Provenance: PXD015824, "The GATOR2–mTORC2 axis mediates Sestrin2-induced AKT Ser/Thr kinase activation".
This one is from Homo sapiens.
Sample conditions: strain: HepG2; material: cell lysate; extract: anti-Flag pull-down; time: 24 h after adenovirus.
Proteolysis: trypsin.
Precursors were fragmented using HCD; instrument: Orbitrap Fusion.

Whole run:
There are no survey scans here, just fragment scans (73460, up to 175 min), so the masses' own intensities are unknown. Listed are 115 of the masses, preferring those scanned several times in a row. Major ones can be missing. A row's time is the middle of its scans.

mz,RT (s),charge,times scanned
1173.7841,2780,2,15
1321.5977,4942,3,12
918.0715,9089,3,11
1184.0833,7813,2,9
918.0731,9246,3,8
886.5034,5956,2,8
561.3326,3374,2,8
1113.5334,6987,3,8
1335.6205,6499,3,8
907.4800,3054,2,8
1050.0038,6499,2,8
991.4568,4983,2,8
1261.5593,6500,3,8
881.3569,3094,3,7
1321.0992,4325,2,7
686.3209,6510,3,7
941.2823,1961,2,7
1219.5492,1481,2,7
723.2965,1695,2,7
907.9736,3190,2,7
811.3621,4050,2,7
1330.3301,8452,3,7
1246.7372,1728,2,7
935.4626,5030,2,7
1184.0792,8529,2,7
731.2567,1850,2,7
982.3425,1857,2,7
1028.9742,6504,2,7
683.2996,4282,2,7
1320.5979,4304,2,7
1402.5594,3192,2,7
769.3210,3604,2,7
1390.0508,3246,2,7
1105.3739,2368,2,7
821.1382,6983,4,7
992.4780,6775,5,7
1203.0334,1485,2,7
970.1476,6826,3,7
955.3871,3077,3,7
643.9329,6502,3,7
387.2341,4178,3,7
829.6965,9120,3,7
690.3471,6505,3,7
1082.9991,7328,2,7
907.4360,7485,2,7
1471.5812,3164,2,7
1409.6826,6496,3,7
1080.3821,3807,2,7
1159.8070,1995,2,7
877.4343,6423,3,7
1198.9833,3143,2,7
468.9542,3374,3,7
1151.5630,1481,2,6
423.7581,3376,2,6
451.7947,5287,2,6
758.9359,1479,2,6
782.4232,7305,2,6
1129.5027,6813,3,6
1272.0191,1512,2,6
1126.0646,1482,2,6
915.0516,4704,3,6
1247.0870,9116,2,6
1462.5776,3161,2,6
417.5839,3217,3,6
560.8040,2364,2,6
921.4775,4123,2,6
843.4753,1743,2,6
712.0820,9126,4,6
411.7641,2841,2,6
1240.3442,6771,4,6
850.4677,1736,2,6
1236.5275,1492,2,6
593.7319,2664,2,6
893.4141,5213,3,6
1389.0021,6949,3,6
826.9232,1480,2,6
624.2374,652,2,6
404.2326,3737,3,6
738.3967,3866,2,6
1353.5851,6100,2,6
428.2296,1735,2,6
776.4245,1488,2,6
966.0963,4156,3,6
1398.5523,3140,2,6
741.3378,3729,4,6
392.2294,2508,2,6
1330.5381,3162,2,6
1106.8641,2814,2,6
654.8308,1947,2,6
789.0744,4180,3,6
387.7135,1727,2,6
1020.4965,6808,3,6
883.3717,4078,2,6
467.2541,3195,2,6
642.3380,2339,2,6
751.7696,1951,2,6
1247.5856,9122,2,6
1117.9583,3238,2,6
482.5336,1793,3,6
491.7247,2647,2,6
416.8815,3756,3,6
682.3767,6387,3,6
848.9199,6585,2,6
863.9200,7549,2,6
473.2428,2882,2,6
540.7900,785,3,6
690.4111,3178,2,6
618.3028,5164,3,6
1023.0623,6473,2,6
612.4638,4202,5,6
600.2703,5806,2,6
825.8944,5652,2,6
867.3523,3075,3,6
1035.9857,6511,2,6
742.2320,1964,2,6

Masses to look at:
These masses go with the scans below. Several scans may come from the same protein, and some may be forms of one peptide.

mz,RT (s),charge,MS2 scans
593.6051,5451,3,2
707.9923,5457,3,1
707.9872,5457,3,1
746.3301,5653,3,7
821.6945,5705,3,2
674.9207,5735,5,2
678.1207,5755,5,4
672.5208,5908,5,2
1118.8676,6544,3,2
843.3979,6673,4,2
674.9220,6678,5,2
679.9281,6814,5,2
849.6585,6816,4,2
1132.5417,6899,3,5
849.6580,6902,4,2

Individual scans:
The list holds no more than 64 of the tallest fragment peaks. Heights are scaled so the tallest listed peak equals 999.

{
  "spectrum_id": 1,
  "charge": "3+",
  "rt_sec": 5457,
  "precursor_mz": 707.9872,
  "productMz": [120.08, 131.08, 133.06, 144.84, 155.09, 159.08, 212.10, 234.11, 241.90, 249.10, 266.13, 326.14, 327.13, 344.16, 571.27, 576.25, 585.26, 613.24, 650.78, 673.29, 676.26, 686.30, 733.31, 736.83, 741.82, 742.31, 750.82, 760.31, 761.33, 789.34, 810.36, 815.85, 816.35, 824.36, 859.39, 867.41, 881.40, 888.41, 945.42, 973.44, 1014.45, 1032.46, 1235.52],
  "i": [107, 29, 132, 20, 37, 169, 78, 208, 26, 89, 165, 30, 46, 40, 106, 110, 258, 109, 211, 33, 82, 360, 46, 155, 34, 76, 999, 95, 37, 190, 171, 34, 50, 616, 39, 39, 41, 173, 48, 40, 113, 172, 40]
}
Putative peptide: HQC(+57.02)SYLVGSHMAEFLQTGG - 0.99
Source protein: Sestrin-2 (SESN2, P58004)
Assignments:
b13^2 750.82
b14^2 824.36
b12^2 686.30
b10^2 585.26
b11^2 650.78
y3 234.11
b6 789.34
b7 888.41
b9 1032.46
int TG 159.08
b2 266.13
y2 133.06
b9-18 1014.45
b10-18^2 576.25
Imm-F 120.08
b2-17 249.10
b5 676.26
b13-17^2 742.31
b14-17^2 isotope 816.35
b8 945.42
y4-18 344.16
b14-17^2 815.85
b13-18^2 741.82
int TG-28 131.08

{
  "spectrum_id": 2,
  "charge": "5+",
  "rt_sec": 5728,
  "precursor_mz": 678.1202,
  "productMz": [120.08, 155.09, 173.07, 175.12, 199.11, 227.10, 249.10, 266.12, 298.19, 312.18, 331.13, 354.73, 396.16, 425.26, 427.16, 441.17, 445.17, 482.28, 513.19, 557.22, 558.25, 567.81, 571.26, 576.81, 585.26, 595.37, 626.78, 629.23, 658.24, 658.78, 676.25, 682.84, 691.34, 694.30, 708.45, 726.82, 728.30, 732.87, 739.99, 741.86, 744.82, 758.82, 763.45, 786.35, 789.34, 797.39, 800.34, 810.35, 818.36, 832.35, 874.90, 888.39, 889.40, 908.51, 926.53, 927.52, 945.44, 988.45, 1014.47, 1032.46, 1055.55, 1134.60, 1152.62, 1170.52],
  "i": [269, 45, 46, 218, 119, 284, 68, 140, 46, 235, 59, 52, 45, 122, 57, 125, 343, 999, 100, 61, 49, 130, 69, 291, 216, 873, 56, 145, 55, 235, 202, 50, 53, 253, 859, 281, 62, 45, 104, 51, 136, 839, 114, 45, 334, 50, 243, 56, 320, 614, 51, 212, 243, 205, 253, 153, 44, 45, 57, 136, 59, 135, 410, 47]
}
Against scan 1, this peptide measures about 1264.62 Da heavier. Shared peaks include that scan's b2, b5, b6, b7, b8, b9 and b10^2.
Putative peptide: HQC(+57.02)SYLVGSHM(+15.99)AEFLQTGGDPEW(+31.99)LLGLHR - 0.90
Source protein: Sestrin-2 (SESN2, P58004)
Assignments:
y4 482.28
y5 595.37
y6 708.45
b13^2 758.82
b14^2 832.35
y9 1152.62
int PEW(+31.99) 445.17
b6 789.34
y9^2 576.81
int PE 227.10
Imm-F 120.08
b12^2 694.30
y7 926.53
y2 312.18
b11^2 658.78
y1 175.12
b10^2 585.26
b7 888.39
b5 676.25
b2 266.12
b9 1032.46
y9-18 1134.60
y9-18^2 567.81
y3 425.26
int PE-28 199.11
b4 513.19
b2-17 249.10
y8 1055.55
int TGGD 331.13
int PEW(+31.99)-18 427.16
b5-18 658.24
y12^2 691.34
y6^2 354.73
y13^2 741.86
y12-17^2 682.84
y14-17^2 797.39
int PEW(+31.99)L 558.25
y5^2 298.19
y13-18^2 732.87
b8 945.44

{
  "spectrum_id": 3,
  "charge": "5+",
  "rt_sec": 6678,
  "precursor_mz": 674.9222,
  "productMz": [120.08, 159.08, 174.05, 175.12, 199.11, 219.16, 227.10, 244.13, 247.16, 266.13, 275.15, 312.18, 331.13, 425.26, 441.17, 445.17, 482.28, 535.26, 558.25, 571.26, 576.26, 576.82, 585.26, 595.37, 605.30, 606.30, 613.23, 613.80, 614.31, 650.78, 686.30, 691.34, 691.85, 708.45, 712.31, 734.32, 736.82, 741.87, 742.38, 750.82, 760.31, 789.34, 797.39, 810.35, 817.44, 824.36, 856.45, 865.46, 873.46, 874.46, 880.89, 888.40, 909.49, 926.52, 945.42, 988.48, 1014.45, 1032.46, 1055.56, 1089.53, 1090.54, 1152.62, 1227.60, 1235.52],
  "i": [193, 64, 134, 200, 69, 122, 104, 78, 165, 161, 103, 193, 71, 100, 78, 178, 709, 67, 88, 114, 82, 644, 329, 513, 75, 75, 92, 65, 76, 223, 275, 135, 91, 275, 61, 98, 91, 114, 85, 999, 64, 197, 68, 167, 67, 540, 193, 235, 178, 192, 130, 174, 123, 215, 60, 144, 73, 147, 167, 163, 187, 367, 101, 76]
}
Relative to scan 2, this peptide measures about 15.99 Da lighter. The peaks in common include that scan's y5, y6, y7, y8, y9, y9^2, y12^2 and y13^2. Shifted by that mass, divided by the ion's charge: scan 2's b11^2 to 650.78, b12^2 to 686.30, b13^2 to 750.82, b14^2 to 824.36.
Putative peptide: HQC(+57.02)SYLVGSHMAEFLQTGGDPEW(+31.99)LLGLHR - 0.90
Source protein: Sestrin-2 (SESN2, P58004)
Assignments:
b13^2 750.82
y4 482.28
y9^2 576.82
b14^2 824.36
y5 595.37
y9 1152.62
b10^2 585.26
y6 708.45
b12^2 686.30
b11^2 650.78
y7 926.52
y1 175.12
b6 789.34
Imm-F 120.08
y2 312.18
int PEW(+31.99) 445.17
b7 888.40
y8 1055.56
b2 266.13
b9 1032.46
y12^2 691.34
b15^2 880.89
y7-17 909.49
y13^2 741.87
int PE 227.10
y3 425.26
b10-18^2 576.26
int VGS 244.13
b9-18 1014.45
int TGGD 331.13
int PE-28 199.11
y14-17^2 797.39
int TG 159.08
b8 945.42

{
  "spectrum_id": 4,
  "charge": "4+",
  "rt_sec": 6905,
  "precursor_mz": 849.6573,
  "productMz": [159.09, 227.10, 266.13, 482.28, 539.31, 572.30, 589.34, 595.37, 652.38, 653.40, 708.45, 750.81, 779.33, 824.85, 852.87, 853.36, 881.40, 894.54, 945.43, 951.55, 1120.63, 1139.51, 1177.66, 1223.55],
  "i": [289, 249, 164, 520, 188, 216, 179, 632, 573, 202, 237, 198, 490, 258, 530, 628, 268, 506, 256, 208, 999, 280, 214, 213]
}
Putative peptide: unknown

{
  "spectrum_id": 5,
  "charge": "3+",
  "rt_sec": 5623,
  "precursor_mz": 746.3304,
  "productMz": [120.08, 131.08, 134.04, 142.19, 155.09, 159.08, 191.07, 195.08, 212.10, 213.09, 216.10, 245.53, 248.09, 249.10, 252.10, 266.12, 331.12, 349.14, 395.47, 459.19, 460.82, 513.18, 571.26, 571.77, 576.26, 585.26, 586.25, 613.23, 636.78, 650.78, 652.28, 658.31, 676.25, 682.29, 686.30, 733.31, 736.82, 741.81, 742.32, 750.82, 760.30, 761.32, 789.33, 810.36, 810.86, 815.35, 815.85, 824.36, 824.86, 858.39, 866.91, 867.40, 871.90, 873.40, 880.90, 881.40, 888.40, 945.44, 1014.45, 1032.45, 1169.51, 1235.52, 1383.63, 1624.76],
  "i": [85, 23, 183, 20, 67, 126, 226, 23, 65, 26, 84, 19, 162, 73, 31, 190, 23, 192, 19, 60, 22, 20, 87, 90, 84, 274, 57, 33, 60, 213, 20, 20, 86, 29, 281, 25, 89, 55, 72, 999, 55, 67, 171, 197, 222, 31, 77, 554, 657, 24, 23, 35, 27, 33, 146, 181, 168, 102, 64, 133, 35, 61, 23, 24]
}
Relative to scan 1, this peptide measures about 115.03 Da heavier. The peaks in common include that scan's b6, b7, b9, b10^2, b11^2, b12^2, b13^2 and b14^2. Shifted by that mass: that scan's y2 to 248.09 (y3 here), y3 to 349.14 (y4 here).
Putative peptide: HQC(+57.02)SYLVGSHMAEFLQTGGD - 0.99
Source protein: Sestrin-2 (SESN2, P58004)
Assignments:
b13^2 750.82
b14^2 isotope 824.86
b14^2 824.36
b12^2 686.30
b10^2 585.26
y2 191.07
b11^2 650.78
y4 349.14
b2 266.12
y1 134.04
b15^2 isotope 881.40
b6 789.33
b7 888.40
y3 248.09
b15^2 880.90
b9 1032.45
int TG 159.08
b5 676.25
Imm-F 120.08
b10-18^2 576.26
int TGG 216.10
b2-17 249.10
b13-18^2 isotope 742.32
b9-18 1014.45
y5-18 459.19
b13-18^2 741.81
b10 1169.51
b14-18^2 815.35
int TG-28 131.08
y4-18 331.12

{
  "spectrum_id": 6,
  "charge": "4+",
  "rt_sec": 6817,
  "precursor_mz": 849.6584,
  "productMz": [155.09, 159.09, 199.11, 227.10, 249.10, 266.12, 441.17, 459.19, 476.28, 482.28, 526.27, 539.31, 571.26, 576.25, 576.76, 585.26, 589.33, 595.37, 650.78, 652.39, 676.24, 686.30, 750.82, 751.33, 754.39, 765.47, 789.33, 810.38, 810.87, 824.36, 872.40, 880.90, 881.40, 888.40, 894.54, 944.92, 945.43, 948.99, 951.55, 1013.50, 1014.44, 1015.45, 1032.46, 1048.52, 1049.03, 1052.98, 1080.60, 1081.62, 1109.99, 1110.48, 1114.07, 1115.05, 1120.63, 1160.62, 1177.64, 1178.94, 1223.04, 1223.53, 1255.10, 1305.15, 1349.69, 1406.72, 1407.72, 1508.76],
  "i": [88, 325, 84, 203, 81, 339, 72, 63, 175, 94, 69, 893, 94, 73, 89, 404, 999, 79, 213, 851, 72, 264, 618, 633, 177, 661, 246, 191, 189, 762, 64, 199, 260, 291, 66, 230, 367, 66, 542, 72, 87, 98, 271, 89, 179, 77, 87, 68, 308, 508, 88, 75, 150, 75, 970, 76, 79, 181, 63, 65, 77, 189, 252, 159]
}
Against scan 3, the neutral mass is about 25.03 Da heavier. Recurring here: that scan's b8, b9, b10^2, b11^2, b12^2, b13^2, b14^2 and b15^2. Moved by the same mass, divided by the ion's charge: scan 3's y7 to 951.55, y8 to 1080.60, y9 to 1177.64, y9^2 to 589.33, y13^2 to 754.39.
Putative peptide: HQC(+57.02)SYLVGSHMAEFLQTGGDPEWLLGLH(+57.02)R - 0.70
Source protein: Sestrin-2 (SESN2, P58004), if the peptide is right
Assignments:
y9^2 589.33
y9 1177.64
y4 539.31
y5 652.39
b14^2 824.36
y6 765.47
b13^2 isotope 751.33
b13^2 750.82
y7 951.55
b10^2 585.26
b8 945.43
b2 266.12
Imm-W 159.09
b20^2 1109.99
b7 888.40
b9 1032.46
b12^2 686.30
b15^2 isotope 881.40
y12 isotope 1407.72
b6 789.33
b16^2 944.92
b11^2 650.78
int PE 227.10
b15^2 880.90
y12 1406.72
y18^2 isotope 1049.03
y13^2 754.39
y7^2 476.28
b9-17 1015.45
y3 482.28
y18^2 1048.52
b10-17^2 576.76
y19^2 1114.07
b9-18 1014.44
y8 1080.60
int PE-28 199.11
b2-17 249.10
b22^2 1223.04
y11 1349.69
y9-17 1160.62
b10-18^2 576.25
b5 676.24
int PEWL 526.27

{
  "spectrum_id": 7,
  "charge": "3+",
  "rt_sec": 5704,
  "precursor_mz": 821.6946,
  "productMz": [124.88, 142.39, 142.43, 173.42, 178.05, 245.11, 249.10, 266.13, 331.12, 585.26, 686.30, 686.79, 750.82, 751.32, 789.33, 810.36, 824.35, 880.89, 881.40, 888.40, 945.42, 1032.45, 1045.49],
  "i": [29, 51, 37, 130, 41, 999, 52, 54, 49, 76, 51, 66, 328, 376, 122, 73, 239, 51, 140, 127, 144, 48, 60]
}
Compared with scan 5, this peptide measures about 226.09 Da heavier. Recurring here: that scan's b6, b7, b9, b10^2, b12^2, b13^2, b14^2 and b15^2.
Putative peptide: HQC(+57.02)SYLVGSHMAEFLQTGGDPE - 0.99
Source protein: Sestrin-2 (SESN2, P58004)
Assignments:
y2 245.11
y14-17^2 751.32
b13^2 750.82
b14^2 824.35
b8 945.42
b7 888.40
b6 789.33
b10^2 585.26
b2 266.13
b2-17 249.10
b12^2 686.30
b15^2 880.89
int TGGD 331.12
b9 1032.45

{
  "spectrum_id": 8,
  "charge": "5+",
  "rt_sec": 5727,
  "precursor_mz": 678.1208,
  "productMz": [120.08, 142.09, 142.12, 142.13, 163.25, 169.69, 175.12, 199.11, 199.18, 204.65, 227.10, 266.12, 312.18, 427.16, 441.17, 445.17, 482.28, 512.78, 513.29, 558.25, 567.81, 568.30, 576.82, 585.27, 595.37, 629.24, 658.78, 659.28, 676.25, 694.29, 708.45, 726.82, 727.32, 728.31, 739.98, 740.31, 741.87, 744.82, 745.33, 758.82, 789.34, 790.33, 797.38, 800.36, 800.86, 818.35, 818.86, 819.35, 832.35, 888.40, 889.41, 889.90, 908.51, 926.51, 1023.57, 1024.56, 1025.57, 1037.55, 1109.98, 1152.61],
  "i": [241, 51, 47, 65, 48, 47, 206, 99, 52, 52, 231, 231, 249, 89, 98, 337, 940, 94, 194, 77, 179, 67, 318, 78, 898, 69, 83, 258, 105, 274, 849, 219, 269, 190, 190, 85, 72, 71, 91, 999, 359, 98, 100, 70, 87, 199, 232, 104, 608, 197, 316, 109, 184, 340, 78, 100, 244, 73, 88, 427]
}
Same precursor as scan 2 and at about the same time. The peaks in common include scan 2's y2, y4, y5, y6, y7, y9, y9^2 and y13^2.
Putative peptide: HQC(+57.02)SYLVGSHM(+15.99)AEFLQTGGDPEW(+31.99)LLGLHR - 0.85
Source protein: Sestrin-2 (SESN2, P58004)
Assignments:
b13^2 758.82
y4 482.28
y5 595.37
y6 708.45
b14^2 832.35
y9 1152.61
b6 789.34
y7 926.51
int PEW(+31.99) 445.17
y9^2 576.82
b12^2 694.29
y2 312.18
Imm-F 120.08
b2 266.12
int PE 227.10
y1 175.12
b7 888.40
y9-18^2 567.81
b5 676.25
y14-17^2 797.38
int PE-28 199.11
b11^2 658.78
b10^2 585.27
int PEW(+31.99)L 558.25
y8-18 1037.55
y13^2 741.87
y9-17^2 568.30

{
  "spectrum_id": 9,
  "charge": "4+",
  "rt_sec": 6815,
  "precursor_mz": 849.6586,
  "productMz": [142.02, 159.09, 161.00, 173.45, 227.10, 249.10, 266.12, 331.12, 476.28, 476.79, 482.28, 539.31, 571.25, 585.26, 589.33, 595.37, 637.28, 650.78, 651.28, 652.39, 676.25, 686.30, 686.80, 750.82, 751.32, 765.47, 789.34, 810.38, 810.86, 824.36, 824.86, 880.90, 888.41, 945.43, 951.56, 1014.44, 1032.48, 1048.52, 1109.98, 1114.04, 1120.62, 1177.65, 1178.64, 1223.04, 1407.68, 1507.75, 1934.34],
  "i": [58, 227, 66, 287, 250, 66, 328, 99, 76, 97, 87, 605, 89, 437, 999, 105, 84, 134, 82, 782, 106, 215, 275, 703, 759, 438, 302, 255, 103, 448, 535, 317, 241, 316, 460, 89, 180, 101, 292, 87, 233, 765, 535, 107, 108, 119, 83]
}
Against scan 3, the neutral mass is about 25.03 Da heavier. Recurring here: that scan's b7, b8, b10^2, b11^2, b12^2, b13^2, b14^2 and b15^2. Moved by the same mass, divided by the ion's charge: scan 3's y7 to 951.56, y9 to 1177.65, y9^2 to 589.33.
Putative peptide: HQC(+57.02)SYLVGSHMAEFLQTGGDPEWLLGLH(+57.02)R - 0.70
Source protein: Sestrin-2 (SESN2, P58004), if the peptide is right
Assignments:
y9^2 589.33
y5 652.39
y9 1177.65
b13^2 isotope 751.32
b13^2 750.82
y4 539.31
b14^2 isotope 824.86
y7 951.56
b14^2 824.36
y6 765.47
b10^2 585.26
b2 266.12
b15^2 880.90
b8 945.43
b6 789.34
b20^2 1109.98
b12^2 isotope 686.80
int PE 227.10
b7 888.41
Imm-W 159.09
b12^2 686.30
b11^2 650.78
y13 1507.75
b22^2 1223.04
b5 676.25
y18^2 1048.52
int TGGD 331.12
b9-18 1014.44
y3 482.28
y19^2 1114.04
y7^2 476.28
b2-17 249.10

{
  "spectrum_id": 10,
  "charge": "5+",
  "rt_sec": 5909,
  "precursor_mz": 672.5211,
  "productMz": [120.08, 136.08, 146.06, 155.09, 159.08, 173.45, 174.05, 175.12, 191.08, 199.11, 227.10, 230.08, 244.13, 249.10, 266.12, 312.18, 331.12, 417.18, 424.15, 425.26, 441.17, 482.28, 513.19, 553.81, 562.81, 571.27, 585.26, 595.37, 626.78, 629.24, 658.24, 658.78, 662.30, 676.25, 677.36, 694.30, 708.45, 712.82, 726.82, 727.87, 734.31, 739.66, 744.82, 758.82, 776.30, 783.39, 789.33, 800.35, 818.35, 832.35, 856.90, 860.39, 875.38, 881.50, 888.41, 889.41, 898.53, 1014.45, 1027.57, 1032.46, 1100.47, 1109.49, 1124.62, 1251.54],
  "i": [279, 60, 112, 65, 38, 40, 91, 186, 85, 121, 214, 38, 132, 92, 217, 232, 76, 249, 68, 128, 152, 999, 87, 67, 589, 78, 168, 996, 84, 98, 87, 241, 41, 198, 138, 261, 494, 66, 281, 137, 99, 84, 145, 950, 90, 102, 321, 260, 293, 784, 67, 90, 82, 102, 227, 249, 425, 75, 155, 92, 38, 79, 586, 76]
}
Against scan 2, this peptide measures about 28.00 Da lighter. Shared peaks include that scan's b13^2, b14^2, y1, y2, y3, y4, y5 and y6. Shifted by that mass, divided by the ion's charge: scan 2's y7 to 898.53, y8 to 1027.57, y9 to 1124.62, y9^2 to 562.81, y13^2 to 727.87.
Putative peptide: HQC(+57.02)SYLVGSHM(+15.99)AEFLQTGGDPEW(+3.99)LLGLHR - 0.90
Source protein: Sestrin-2 (SESN2, P58004)
Assignments:
y4 482.28
y5 595.37
b13^2 758.82
b14^2 832.35
y9^2 562.81
y9 1124.62
y6 708.45
y7 898.53
b6 789.33
Imm-F 120.08
b12^2 694.30
b7 isotope 889.41
int PEW(+3.99) 417.18
b11^2 658.78
y2 312.18
b7 888.41
b2 266.12
int PE 227.10
b5 676.25
y1 175.12
b10^2 585.26
y8 1027.57
y12^2 677.36
y13^2 727.87
int VGS 244.13
y3 425.26
int PE-28 199.11
y14-17^2 783.39
y7-17 881.50
b9 1032.46
b2-17 249.10
b4 513.19
b5-18 658.24
b20-17^2 1109.49
int TGGD 331.12
b9-18 1014.45
y9-18^2 553.81
Imm-Y 136.08
int TG 159.08
int GGD 230.08

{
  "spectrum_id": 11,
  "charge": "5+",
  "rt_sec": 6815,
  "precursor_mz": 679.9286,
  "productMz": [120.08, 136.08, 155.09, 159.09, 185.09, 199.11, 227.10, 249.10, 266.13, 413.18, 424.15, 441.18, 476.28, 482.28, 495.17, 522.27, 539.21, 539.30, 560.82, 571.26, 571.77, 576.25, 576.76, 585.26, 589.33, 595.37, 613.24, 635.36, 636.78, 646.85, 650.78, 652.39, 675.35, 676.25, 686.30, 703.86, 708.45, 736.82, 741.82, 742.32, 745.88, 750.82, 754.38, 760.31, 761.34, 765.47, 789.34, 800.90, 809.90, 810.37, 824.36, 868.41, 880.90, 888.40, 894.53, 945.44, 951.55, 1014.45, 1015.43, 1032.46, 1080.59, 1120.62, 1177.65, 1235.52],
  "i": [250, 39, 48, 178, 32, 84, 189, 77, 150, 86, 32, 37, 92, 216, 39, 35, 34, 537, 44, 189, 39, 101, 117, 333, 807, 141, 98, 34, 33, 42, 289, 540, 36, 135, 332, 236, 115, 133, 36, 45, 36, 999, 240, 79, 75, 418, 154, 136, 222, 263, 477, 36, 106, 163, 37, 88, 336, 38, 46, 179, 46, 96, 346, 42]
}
Relative to scan 3, the neutral mass is about 25.03 Da heavier. Shared peaks include that scan's b8, b9, b10^2, b11^2, b12^2, b13^2, b14^2 and b15^2. Shifted by that mass, divided by the ion's charge: scan 3's y7 to 951.55, y8 to 1080.59, y9 to 1177.65, y9^2 to 589.33, y12^2 to 703.86.
Putative peptide: HQC(+57.02)SYLVGSHMAEFLQTGGDPEWLLGLH(+57.02)R - 0.70
Source protein: Sestrin-2 (SESN2, P58004), if the peptide is right
Assignments:
b13^2 750.82
y9^2 589.33
y5 652.39
y4 539.30
b14^2 824.36
y6 765.47
y9 1177.65
y7 951.55
b10^2 585.26
b12^2 686.30
b11^2 650.78
Imm-F 120.08
y13^2 754.38
y12^2 703.86
y14-17^2 809.90
y3 482.28
int PE 227.10
b9 1032.46
Imm-W 159.09
b7 888.40
b6 789.34
b2 266.13
b5 676.25
b10-18^2 isotope 576.76
b15^2 880.90
b10-18^2 576.25
y7^2 476.28
b8 945.44
int PEW 413.18
int PE-28 199.11
b2-17 249.10
a6 761.34
b9-17 1015.43
y8 1080.59
b13-17^2 742.32
y10^2 646.85
Imm-Y 136.08
b4-18 495.17
b9-18 1014.45
y11^2 675.35
y13-17^2 745.88
b13-18^2 741.82
y4-17 522.27
y5-17 635.36

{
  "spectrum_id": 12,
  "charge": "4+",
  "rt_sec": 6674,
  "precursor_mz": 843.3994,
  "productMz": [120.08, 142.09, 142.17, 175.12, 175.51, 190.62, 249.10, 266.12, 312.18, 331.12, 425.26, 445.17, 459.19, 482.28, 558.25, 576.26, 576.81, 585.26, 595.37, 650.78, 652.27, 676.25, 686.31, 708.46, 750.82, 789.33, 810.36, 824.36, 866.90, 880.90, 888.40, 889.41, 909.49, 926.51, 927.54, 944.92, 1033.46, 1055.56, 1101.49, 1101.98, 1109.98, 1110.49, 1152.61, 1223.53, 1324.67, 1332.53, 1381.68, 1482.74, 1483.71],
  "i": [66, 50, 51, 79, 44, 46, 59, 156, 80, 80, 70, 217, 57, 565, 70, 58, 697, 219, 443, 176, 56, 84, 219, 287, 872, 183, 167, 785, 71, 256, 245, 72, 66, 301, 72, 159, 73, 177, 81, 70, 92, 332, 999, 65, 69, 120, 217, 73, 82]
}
The same neutral mass as scan 3, in a different charge state and at about the same time. The peaks in common include scan 3's y3, y4, y5, y6, y7, y8, y9 and y9^2.
Putative peptide: HQC(+57.02)SYLVGSHMAEFLQTGGDPEW(+31.99)LLGLHR - 0.90
Source protein: Sestrin-2 (SESN2, P58004)
Assignments:
y9 1152.61
b13^2 750.82
b14^2 824.36
y9^2 576.81
y4 482.28
y5 595.37
y7 926.51
y6 708.46
b15^2 880.90
b7 888.40
b10^2 585.26
b12^2 686.31
y12 1381.68
int PEW(+31.99) 445.17
b6 789.33
y8 1055.56
b11^2 650.78
b16^2 944.92
b2 266.12
b20^2 1109.98
b5 676.25
b20-17^2 1101.49
int TGGD 331.12
y2 312.18
y1 175.12
y13 1482.74
int PEW(+31.99)L 558.25
y3 425.26
y11 1324.67
y7-17 909.49
Imm-F 120.08
b2-17 249.10
b10-18^2 576.26

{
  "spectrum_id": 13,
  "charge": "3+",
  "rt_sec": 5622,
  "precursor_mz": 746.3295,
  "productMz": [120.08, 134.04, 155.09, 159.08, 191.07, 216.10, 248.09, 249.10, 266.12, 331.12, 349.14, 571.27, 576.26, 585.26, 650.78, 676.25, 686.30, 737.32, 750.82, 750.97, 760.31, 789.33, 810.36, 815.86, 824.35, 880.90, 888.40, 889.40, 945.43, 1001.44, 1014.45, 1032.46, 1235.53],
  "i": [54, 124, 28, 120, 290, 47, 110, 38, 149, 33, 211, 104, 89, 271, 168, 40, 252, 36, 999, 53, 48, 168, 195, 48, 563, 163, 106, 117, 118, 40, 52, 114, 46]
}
Same precursor as scan 5 and at about the same time. Shared peaks include scan 5's b12^2, b13^2, b14^2, b15^2, y1, y2, y3 and y4.
Putative peptide: HQC(+57.02)SYLVGSHMAEFLQTGGD - 0.99
Source protein: Sestrin-2 (SESN2, P58004)
Assignments:
b13^2 750.82
b14^2 824.35
y2 191.07
b10^2 585.26
b12^2 686.30
y4 349.14
b6 789.33
b11^2 650.78
b15^2 880.90
b2 266.12
y1 134.04
int TG 159.08
b8 945.43
b7 isotope 889.40
b9 1032.46
y3 248.09
b7 888.40
b10-18^2 576.26
Imm-F 120.08
b9-18 1014.45
int TGG 216.10
b5 676.25
b2-17 249.10
y4-18 331.12

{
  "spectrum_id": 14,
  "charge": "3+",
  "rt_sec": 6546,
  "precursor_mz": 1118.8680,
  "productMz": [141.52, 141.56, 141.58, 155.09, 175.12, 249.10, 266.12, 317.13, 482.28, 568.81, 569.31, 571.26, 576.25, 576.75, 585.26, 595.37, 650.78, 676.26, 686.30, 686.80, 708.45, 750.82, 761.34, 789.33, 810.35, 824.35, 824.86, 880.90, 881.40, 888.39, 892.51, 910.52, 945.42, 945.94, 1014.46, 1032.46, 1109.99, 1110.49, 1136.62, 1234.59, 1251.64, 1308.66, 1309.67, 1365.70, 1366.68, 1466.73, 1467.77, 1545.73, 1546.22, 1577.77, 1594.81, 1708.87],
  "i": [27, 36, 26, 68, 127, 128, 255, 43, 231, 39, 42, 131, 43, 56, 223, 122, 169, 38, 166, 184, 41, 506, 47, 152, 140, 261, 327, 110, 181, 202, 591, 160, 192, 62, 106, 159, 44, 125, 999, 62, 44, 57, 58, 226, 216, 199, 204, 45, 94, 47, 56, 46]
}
Compared with scan 10, this peptide measures about 3.99 Da lighter. Recurring here: that scan's b2, b6, b9, b10^2, y1, y4, y5 and y6.
Putative peptide: HQC(+57.02)SYLVGSHMAEFLQTGGDPEW(+15.99)LLGLHR - 0.85
Source protein: Sestrin-2 (SESN2, P58004)
Assignments:
y9 1136.62
b13^2 750.82
b14^2 isotope 824.86
b14^2 824.35
b2 266.12
y4 482.28
y12 1365.70
b10^2 585.26
y13 1466.73
b8 945.42
b12^2 isotope 686.80
b15^2 isotope 881.40
b11^2 650.78
b12^2 686.30
y7 910.52
b9 1032.46
b6 789.33
b2-17 249.10
y1 175.12
y5 595.37
b15^2 880.90
b9-18 1014.46
y11 isotope 1309.67
y11 1308.66
y14 1594.81
b10-17^2 576.75
a6 761.34
y14-17 1577.77
b20^2 1109.99
y10 1251.64
b10-18^2 576.25
y9^2 isotope 569.31
y6 708.45
y9^2 568.81

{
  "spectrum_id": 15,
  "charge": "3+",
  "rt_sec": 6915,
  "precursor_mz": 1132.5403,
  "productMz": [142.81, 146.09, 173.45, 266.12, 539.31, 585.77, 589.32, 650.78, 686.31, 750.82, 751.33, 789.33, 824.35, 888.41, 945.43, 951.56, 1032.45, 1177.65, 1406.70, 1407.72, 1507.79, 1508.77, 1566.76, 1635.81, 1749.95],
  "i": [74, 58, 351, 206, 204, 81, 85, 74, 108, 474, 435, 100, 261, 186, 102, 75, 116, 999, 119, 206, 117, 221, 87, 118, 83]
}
Compared with scan 3, this peptide measures about 25.02 Da heavier. Recurring here: scan 3's b6, b7, b8, b9, b11^2, b12^2, b13^2 and b14^2. Moved by the same mass, divided by the ion's charge: that scan's y7 to 951.56, y9 to 1177.65, y9^2 to 589.32.
Putative peptide: HQC(+57.02)SYLVGSHMAEFLQTGGDPEWLLGLH(+57.02)R - 0.70
Source protein: Sestrin-2 (SESN2, P58004), if the peptide is right
Assignments:
y9 1177.65
b13^2 750.82
b14^2 824.35
b2 266.12
y4 539.31
b7 888.41
y12 1406.70
y14 1635.81
y13 1507.79
b9 1032.45
b12^2 686.31
b8 945.43
b6 789.33
y9^2 589.32
y7 951.56
b11^2 650.78

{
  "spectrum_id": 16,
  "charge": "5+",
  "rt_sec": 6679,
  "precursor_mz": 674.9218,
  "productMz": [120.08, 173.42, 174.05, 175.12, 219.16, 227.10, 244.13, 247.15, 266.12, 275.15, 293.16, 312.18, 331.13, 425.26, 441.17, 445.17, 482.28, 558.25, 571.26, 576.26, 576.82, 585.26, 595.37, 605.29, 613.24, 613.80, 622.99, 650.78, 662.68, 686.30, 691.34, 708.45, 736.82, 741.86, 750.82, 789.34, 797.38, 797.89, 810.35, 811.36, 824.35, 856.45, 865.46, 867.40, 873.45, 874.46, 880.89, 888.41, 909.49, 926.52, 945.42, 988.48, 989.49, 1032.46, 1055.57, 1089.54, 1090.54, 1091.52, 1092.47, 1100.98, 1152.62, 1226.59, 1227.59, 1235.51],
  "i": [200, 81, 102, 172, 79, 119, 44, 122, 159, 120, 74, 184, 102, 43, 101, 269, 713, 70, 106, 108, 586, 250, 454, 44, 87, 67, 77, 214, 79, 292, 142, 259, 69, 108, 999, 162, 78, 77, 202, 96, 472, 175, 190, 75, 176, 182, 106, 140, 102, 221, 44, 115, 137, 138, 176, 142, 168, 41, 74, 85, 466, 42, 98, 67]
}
Same precursor as scan 3 and at about the same time. Shared peaks include that scan's y5, y6, y7, y8, y9, y9^2, y12^2 and y13^2.
Putative peptide: HQC(+57.02)SYLVGSHMAEFLQTGGDPEW(+31.99)LLGLHR - 0.90
Source protein: Sestrin-2 (SESN2, P58004)
Assignments:
b13^2 750.82
y4 482.28
y9^2 576.82
b14^2 824.35
y9 1152.62
y5 595.37
b12^2 686.30
int PEW(+31.99) 445.17
y6 708.45
b10^2 585.26
y7 926.52
b11^2 650.78
Imm-F 120.08
y2 312.18
y8 1055.57
y1 175.12
b6 789.34
b2 266.12
y12^2 691.34
b7 888.41
b9 1032.46
int PE 227.10
y13^2 741.86
b10-18^2 576.26
b15^2 880.89
y7-17 909.49
int TGGD 331.13
b20-18^2 1100.98
y14-17^2 797.38
int PEW(+31.99)L 558.25
int VGS 244.13
b8 945.42
y3 425.26

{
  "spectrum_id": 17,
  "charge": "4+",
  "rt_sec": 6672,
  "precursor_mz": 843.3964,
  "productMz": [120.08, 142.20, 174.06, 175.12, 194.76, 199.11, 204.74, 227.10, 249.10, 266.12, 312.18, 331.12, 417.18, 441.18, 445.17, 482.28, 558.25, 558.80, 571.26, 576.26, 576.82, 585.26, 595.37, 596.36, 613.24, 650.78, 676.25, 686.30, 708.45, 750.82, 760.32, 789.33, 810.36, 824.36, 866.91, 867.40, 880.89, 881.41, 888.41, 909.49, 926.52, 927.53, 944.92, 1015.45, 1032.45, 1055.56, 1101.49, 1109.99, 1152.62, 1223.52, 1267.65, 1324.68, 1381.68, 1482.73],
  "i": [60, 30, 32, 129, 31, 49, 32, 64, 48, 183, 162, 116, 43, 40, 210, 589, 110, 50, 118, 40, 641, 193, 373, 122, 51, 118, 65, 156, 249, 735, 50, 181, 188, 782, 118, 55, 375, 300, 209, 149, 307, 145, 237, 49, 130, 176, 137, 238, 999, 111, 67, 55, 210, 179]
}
Same precursor as scan 12 and at about the same time. Shared peaks include that scan's y6, y7, y8, y9, y9^2, y11, y12 and y13.
Putative peptide: HQC(+57.02)SYLVGSHMAEFLQTGGDPEW(+31.99)LLGLHR - 0.90
Source protein: Sestrin-2 (SESN2, P58004)
Assignments:
y9 1152.62
b14^2 824.36
b13^2 750.82
y9^2 576.82
y4 482.28
b15^2 880.89
y5 595.37
y7 926.52
y6 708.45
b20^2 1109.99
b16^2 944.92
int PEW(+31.99) 445.17
y12 1381.68
b7 888.41
b10^2 585.26
b2 266.12
b6 789.33
y13 1482.73
y8 1055.56
y2 312.18
b12^2 686.30
y7-17 909.49
b9 1032.45
y1 175.12
b11^2 650.78
int TGGD 331.12
y10 1267.65
b5 676.25
int PE 227.10
Imm-F 120.08
y11 1324.68
int PE-28 199.11
b18-17^2 1015.45
b2-17 249.10
b10-18^2 576.26

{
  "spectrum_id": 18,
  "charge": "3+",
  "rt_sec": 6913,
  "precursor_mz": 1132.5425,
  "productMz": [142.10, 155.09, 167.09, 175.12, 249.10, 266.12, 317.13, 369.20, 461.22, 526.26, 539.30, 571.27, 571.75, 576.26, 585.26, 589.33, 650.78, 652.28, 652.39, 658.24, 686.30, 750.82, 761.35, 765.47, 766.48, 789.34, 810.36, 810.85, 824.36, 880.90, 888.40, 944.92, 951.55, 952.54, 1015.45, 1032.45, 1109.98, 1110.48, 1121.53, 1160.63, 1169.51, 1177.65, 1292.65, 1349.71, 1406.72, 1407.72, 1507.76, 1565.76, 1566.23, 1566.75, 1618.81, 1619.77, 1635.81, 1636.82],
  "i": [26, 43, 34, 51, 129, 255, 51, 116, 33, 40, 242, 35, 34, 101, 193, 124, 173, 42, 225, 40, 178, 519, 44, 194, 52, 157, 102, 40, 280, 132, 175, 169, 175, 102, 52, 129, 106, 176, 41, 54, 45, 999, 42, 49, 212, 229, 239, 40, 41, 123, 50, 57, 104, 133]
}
Compared with scan 3, this peptide measures about 25.03 Da heavier. Recurring here: scan 3's b9, b10^2, b11^2, b12^2, b13^2, b14^2, b15^2 and y1. Moved by the same mass, divided by the ion's charge: that scan's y7 to 951.55, y9 to 1177.65, y9^2 to 589.33.
Putative peptide: HQC(+57.02)SYLVGSHMAEFLQTGGDPEWLLGLH(+57.02)R - 0.90
Source protein: Sestrin-2 (SESN2, P58004)
Assignments:
y9 1177.65
b13^2 750.82
b14^2 824.36
b2 266.12
y4 539.30
y13 1507.76
y12 isotope 1407.72
y5 652.39
y12 1406.72
y6 765.47
b10^2 585.26
b12^2 686.30
b20^2 isotope 1110.48
y7 951.55
b7 888.40
b11^2 650.78
b16^2 944.92
b6 789.34
y14 isotope 1636.82
b15^2 880.90
b2-17 249.10
b9 1032.45
y9^2 589.33
y2 369.20
b20^2 1109.98
y14 1635.81
b10-18^2 576.26
y9-17 1160.63
b18-17^2 1015.45
y1 175.12
y14-17 1618.81
b10 1169.51
y27^2 1565.76
b5-18 658.24

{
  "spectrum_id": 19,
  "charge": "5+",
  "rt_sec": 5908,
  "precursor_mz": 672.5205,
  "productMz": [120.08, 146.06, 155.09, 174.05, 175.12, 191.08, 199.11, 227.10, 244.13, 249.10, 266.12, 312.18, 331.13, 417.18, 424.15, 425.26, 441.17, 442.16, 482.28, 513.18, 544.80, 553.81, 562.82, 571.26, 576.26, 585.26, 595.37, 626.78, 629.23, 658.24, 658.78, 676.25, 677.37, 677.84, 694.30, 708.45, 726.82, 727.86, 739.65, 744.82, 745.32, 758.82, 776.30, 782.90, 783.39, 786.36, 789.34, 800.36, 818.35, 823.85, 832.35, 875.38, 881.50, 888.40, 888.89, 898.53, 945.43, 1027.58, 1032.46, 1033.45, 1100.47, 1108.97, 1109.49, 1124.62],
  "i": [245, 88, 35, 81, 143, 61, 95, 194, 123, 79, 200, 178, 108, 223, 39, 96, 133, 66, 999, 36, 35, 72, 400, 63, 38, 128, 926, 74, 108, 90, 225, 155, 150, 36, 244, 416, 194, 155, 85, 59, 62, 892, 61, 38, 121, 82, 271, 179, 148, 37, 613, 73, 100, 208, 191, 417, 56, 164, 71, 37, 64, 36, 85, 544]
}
Same precursor as scan 10 and at about the same time. Recurring here: that scan's y3, y4, y5, y6, y7, y8, y9 and y9^2.
Putative peptide: HQC(+57.02)SYLVGSHM(+15.99)AEFLQTGGDPEW(+3.99)LLGLHR - 0.90
Source protein: Sestrin-2 (SESN2, P58004)
Assignments:
y4 482.28
y5 595.37
b13^2 758.82
b14^2 832.35
y9 1124.62
y7 898.53
y6 708.45
y9^2 562.82
b6 789.34
Imm-F 120.08
b12^2 694.30
b11^2 658.78
int PEW(+3.99) 417.18
b7 888.40
b2 266.12
int PE 227.10
b15^2 888.89
y2 312.18
y8 1027.58
b5 676.25
y1 175.12
b10^2 585.26
int VGS 244.13
y14-17^2 783.39
int TGGD 331.13
y7-17 881.50
y3 425.26
int PE-28 199.11
b5-18 658.24
b2-17 249.10
y9-18^2 553.81
b9 1032.46
b8 945.43
b10-18^2 576.26
y14-18^2 782.90
b14-17^2 823.85
b4 513.18
b20-18^2 1108.97

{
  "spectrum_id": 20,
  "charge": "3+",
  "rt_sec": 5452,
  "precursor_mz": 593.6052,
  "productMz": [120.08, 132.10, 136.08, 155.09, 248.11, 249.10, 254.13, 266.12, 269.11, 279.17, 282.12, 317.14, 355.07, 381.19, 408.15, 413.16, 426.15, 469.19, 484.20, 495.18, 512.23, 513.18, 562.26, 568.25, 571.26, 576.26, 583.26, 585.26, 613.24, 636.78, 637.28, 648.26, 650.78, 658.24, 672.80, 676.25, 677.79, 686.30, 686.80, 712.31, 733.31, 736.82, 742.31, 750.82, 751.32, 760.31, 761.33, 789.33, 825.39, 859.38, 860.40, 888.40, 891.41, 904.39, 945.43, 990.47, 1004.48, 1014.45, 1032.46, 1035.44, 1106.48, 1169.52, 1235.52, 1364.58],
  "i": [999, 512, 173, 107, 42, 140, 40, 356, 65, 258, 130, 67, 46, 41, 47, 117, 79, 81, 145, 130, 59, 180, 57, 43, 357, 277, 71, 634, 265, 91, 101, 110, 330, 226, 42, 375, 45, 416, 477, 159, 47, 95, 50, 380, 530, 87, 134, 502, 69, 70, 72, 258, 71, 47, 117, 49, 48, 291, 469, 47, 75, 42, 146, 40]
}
Compared with scan 1, this peptide measures about 343.15 Da lighter. Shared peaks include scan 1's b6, b7, b8, b9, b10^2, b11^2, b12^2 and b13^2.
Putative peptide: HQC(+57.02)SYLVGSHMAEFL - 0.99
Source protein: Sestrin-2 (SESN2, P58004)
Assignments:
Imm-F 120.08
b10^2 585.26
b13^2 isotope 751.32
y1 132.10
b6 789.33
b12^2 isotope 686.80
b9 1032.46
b12^2 686.30
b13^2 750.82
b5 676.25
b2 266.12
b11^2 650.78
b9-18 1014.45
b10-18^2 576.26
y2 279.17
b7 888.40
b5-18 658.24
b4 513.18
Imm-Y 136.08
b2-17 249.10
a6 761.33
int GSH 282.12
b4-18 495.18
int GSHM 413.16
b8 945.43
a5 648.26
int HMAE 469.19
b3 426.15
y8 891.41
int HM 269.11
b13-17^2 742.31
y9 990.47
b3-18 408.15
b12-17^2 677.79
b10 1169.52
b2-18 248.11
int VGSH 381.19

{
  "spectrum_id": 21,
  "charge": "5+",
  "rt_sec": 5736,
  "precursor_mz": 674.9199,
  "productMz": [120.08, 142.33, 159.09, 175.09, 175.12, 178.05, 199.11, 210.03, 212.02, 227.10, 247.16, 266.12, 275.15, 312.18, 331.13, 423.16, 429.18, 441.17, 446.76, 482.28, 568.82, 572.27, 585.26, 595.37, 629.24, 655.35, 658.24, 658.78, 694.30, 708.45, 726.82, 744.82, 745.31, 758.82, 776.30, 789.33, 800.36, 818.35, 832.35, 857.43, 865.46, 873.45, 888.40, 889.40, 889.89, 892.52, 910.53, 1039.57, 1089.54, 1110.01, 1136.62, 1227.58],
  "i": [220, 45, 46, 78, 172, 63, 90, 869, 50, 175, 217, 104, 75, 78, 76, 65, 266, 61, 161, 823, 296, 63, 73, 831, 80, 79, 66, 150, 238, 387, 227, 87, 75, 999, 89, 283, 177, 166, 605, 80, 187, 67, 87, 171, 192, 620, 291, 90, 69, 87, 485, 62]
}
Relative to scan 14, this peptide measures about 15.98 Da heavier. Recurring here: scan 14's b10^2, y1, y4, y5, y6, y7, y9 and y9^2. Shifted by that mass, divided by the ion's charge: that scan's b11^2 to 658.78, b12^2 to 694.30, b13^2 to 758.82, b14^2 to 832.35.
Putative peptide: HQC(+57.02)SYLVGSHM(+15.99)AEFLQTGGDPEW(+15.99)LLGLHR - 0.90
Source protein: Sestrin-2 (SESN2, P58004)
Assignments:
b13^2 758.82
y5 595.37
y4 482.28
b14^2 832.35
y9 1136.62
y6 708.45
y9^2 568.82
y7 910.53
b6 789.33
int PEW(+15.99) 429.18
b12^2 694.30
Imm-F 120.08
int PE 227.10
y1 175.12
b11^2 658.78
b2 266.12
int PE-28 199.11
y8 1039.57
b7 888.40
int PEW(+15.99)LL 655.35
y2 312.18
int TGGD 331.13
b10^2 585.26
b5-18 658.24
Imm-W 159.09

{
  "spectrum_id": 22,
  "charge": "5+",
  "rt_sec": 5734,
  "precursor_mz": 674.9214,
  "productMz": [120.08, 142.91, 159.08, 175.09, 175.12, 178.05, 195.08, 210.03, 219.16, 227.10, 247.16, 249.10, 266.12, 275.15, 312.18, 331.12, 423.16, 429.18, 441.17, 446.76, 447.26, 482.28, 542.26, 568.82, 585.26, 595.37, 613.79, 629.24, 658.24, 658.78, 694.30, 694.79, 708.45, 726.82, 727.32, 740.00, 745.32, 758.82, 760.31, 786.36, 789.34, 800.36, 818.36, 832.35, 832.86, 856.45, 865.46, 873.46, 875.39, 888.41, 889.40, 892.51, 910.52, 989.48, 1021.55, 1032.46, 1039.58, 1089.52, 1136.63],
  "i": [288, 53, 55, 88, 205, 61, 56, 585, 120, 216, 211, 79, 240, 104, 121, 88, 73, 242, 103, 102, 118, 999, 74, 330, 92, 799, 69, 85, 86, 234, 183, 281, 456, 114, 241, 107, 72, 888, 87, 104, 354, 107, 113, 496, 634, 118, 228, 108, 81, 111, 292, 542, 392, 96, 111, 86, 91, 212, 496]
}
Same precursor as scan 21 and at about the same time. Shared peaks include that scan's y2, y4, y5, y6, y7, y8, y9 and y9^2.
Putative peptide: HQC(+57.02)SYLVGSHM(+15.99)AEFLQTGGDPEW(+15.99)LLGLHR - 0.85
Source protein: Sestrin-2 (SESN2, P58004)
Assignments:
y4 482.28
b13^2 758.82
y5 595.37
b14^2 isotope 832.86
b14^2 832.35
y9 1136.63
y6 708.45
y7 910.52
b6 789.34
y9^2 568.82
Imm-F 120.08
b12^2 isotope 694.79
int PEW(+15.99) 429.18
b2 266.12
b11^2 658.78
int PE 227.10
y1 175.12
b12^2 694.30
y2 312.18
b7 888.41
b10^2 585.26
y8 1039.58
int TGGD 331.12
b9 1032.46
b5-18 658.24
b2-17 249.10
int PEW(+15.99)L 542.26
int TG 159.08

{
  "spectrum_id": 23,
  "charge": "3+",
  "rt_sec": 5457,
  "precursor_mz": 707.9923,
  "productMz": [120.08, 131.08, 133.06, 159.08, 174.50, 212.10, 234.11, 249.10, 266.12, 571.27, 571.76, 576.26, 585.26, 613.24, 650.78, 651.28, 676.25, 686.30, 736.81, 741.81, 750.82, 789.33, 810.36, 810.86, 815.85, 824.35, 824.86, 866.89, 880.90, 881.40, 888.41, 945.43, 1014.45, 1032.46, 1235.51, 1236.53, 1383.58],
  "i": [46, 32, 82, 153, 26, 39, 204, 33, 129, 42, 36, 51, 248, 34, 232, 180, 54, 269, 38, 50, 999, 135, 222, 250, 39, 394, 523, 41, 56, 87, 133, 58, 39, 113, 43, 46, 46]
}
Same precursor as scan 1 and at about the same time. Recurring here: that scan's b9, b10^2, b11^2, b12^2, b13^2, b14^2, y2 and y3.
Putative peptide: HQC(+57.02)SYLVGSHMAEFLQTGG - 0.90
Source protein: Sestrin-2 (SESN2, P58004)
Assignments:
b13^2 750.82
b14^2 isotope 824.86
b14^2 824.35
b12^2 686.30
b10^2 585.26
b11^2 650.78
y3 234.11
int TG 159.08
b6 789.33
b7 888.41
b2 266.12
b9 1032.46
b15^2 isotope 881.40
y2 133.06
b8 945.43
b15^2 880.90
b5 676.25
b10-18^2 576.26
b13-18^2 741.81
Imm-F 120.08
b9-18 1014.45
b14-17^2 815.85
b2-17 249.10
int TG-28 131.08

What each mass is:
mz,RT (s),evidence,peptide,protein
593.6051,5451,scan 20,HQC(+57.02)SYLVGSHMAEFL,SESN2
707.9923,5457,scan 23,HQC(+57.02)SYLVGSHMAEFLQTGG,SESN2
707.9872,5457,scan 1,HQC(+57.02)SYLVGSHMAEFLQTGG,SESN2
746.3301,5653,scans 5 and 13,HQC(+57.02)SYLVGSHMAEFLQTGGD,SESN2
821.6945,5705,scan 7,HQC(+57.02)SYLVGSHMAEFLQTGGDPE,SESN2
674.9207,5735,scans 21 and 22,HQC(+57.02)SYLVGSHM(+15.99)AEFLQTGGDPEW(+15.99)LLGLHR,SESN2
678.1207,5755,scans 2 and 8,HQC(+57.02)SYLVGSHM(+15.99)AEFLQTGGDPEW(+31.99)LLGLHR,SESN2
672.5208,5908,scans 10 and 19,HQC(+57.02)SYLVGSHM(+15.99)AEFLQTGGDPEW(+3.99)LLGLHR,SESN2
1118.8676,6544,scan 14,HQC(+57.02)SYLVGSHMAEFLQTGGDPEW(+15.99)LLGLHR,SESN2
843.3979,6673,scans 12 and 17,HQC(+57.02)SYLVGSHMAEFLQTGGDPEW(+31.99)LLGLHR,SESN2
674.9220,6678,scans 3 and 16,HQC(+57.02)SYLVGSHMAEFLQTGGDPEW(+31.99)LLGLHR,SESN2
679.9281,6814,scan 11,HQC(+57.02)SYLVGSHMAEFLQTGGDPEWLLGLH(+57.02)R (uncertain),"SESN2, if the peptide is right"
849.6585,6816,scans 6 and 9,HQC(+57.02)SYLVGSHMAEFLQTGGDPEWLLGLH(+57.02)R (uncertain),"SESN2, if the peptide is right"
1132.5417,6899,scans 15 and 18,HQC(+57.02)SYLVGSHMAEFLQTGGDPEWLLGLH(+57.02)R,SESN2
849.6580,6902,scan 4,unknown,-

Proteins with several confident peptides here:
- Scans 1, 2, 3, 5, 7, 8, 10, 12, 13, 14, 16, 17, 18, 19, 20, 21, 22 and 23: 5 peptides of Sestrin-2 (SESN2, P58004). These scans cover residues 123-151 of its 480 residues. Scans 6, 9, 11 and 15 may belong here too.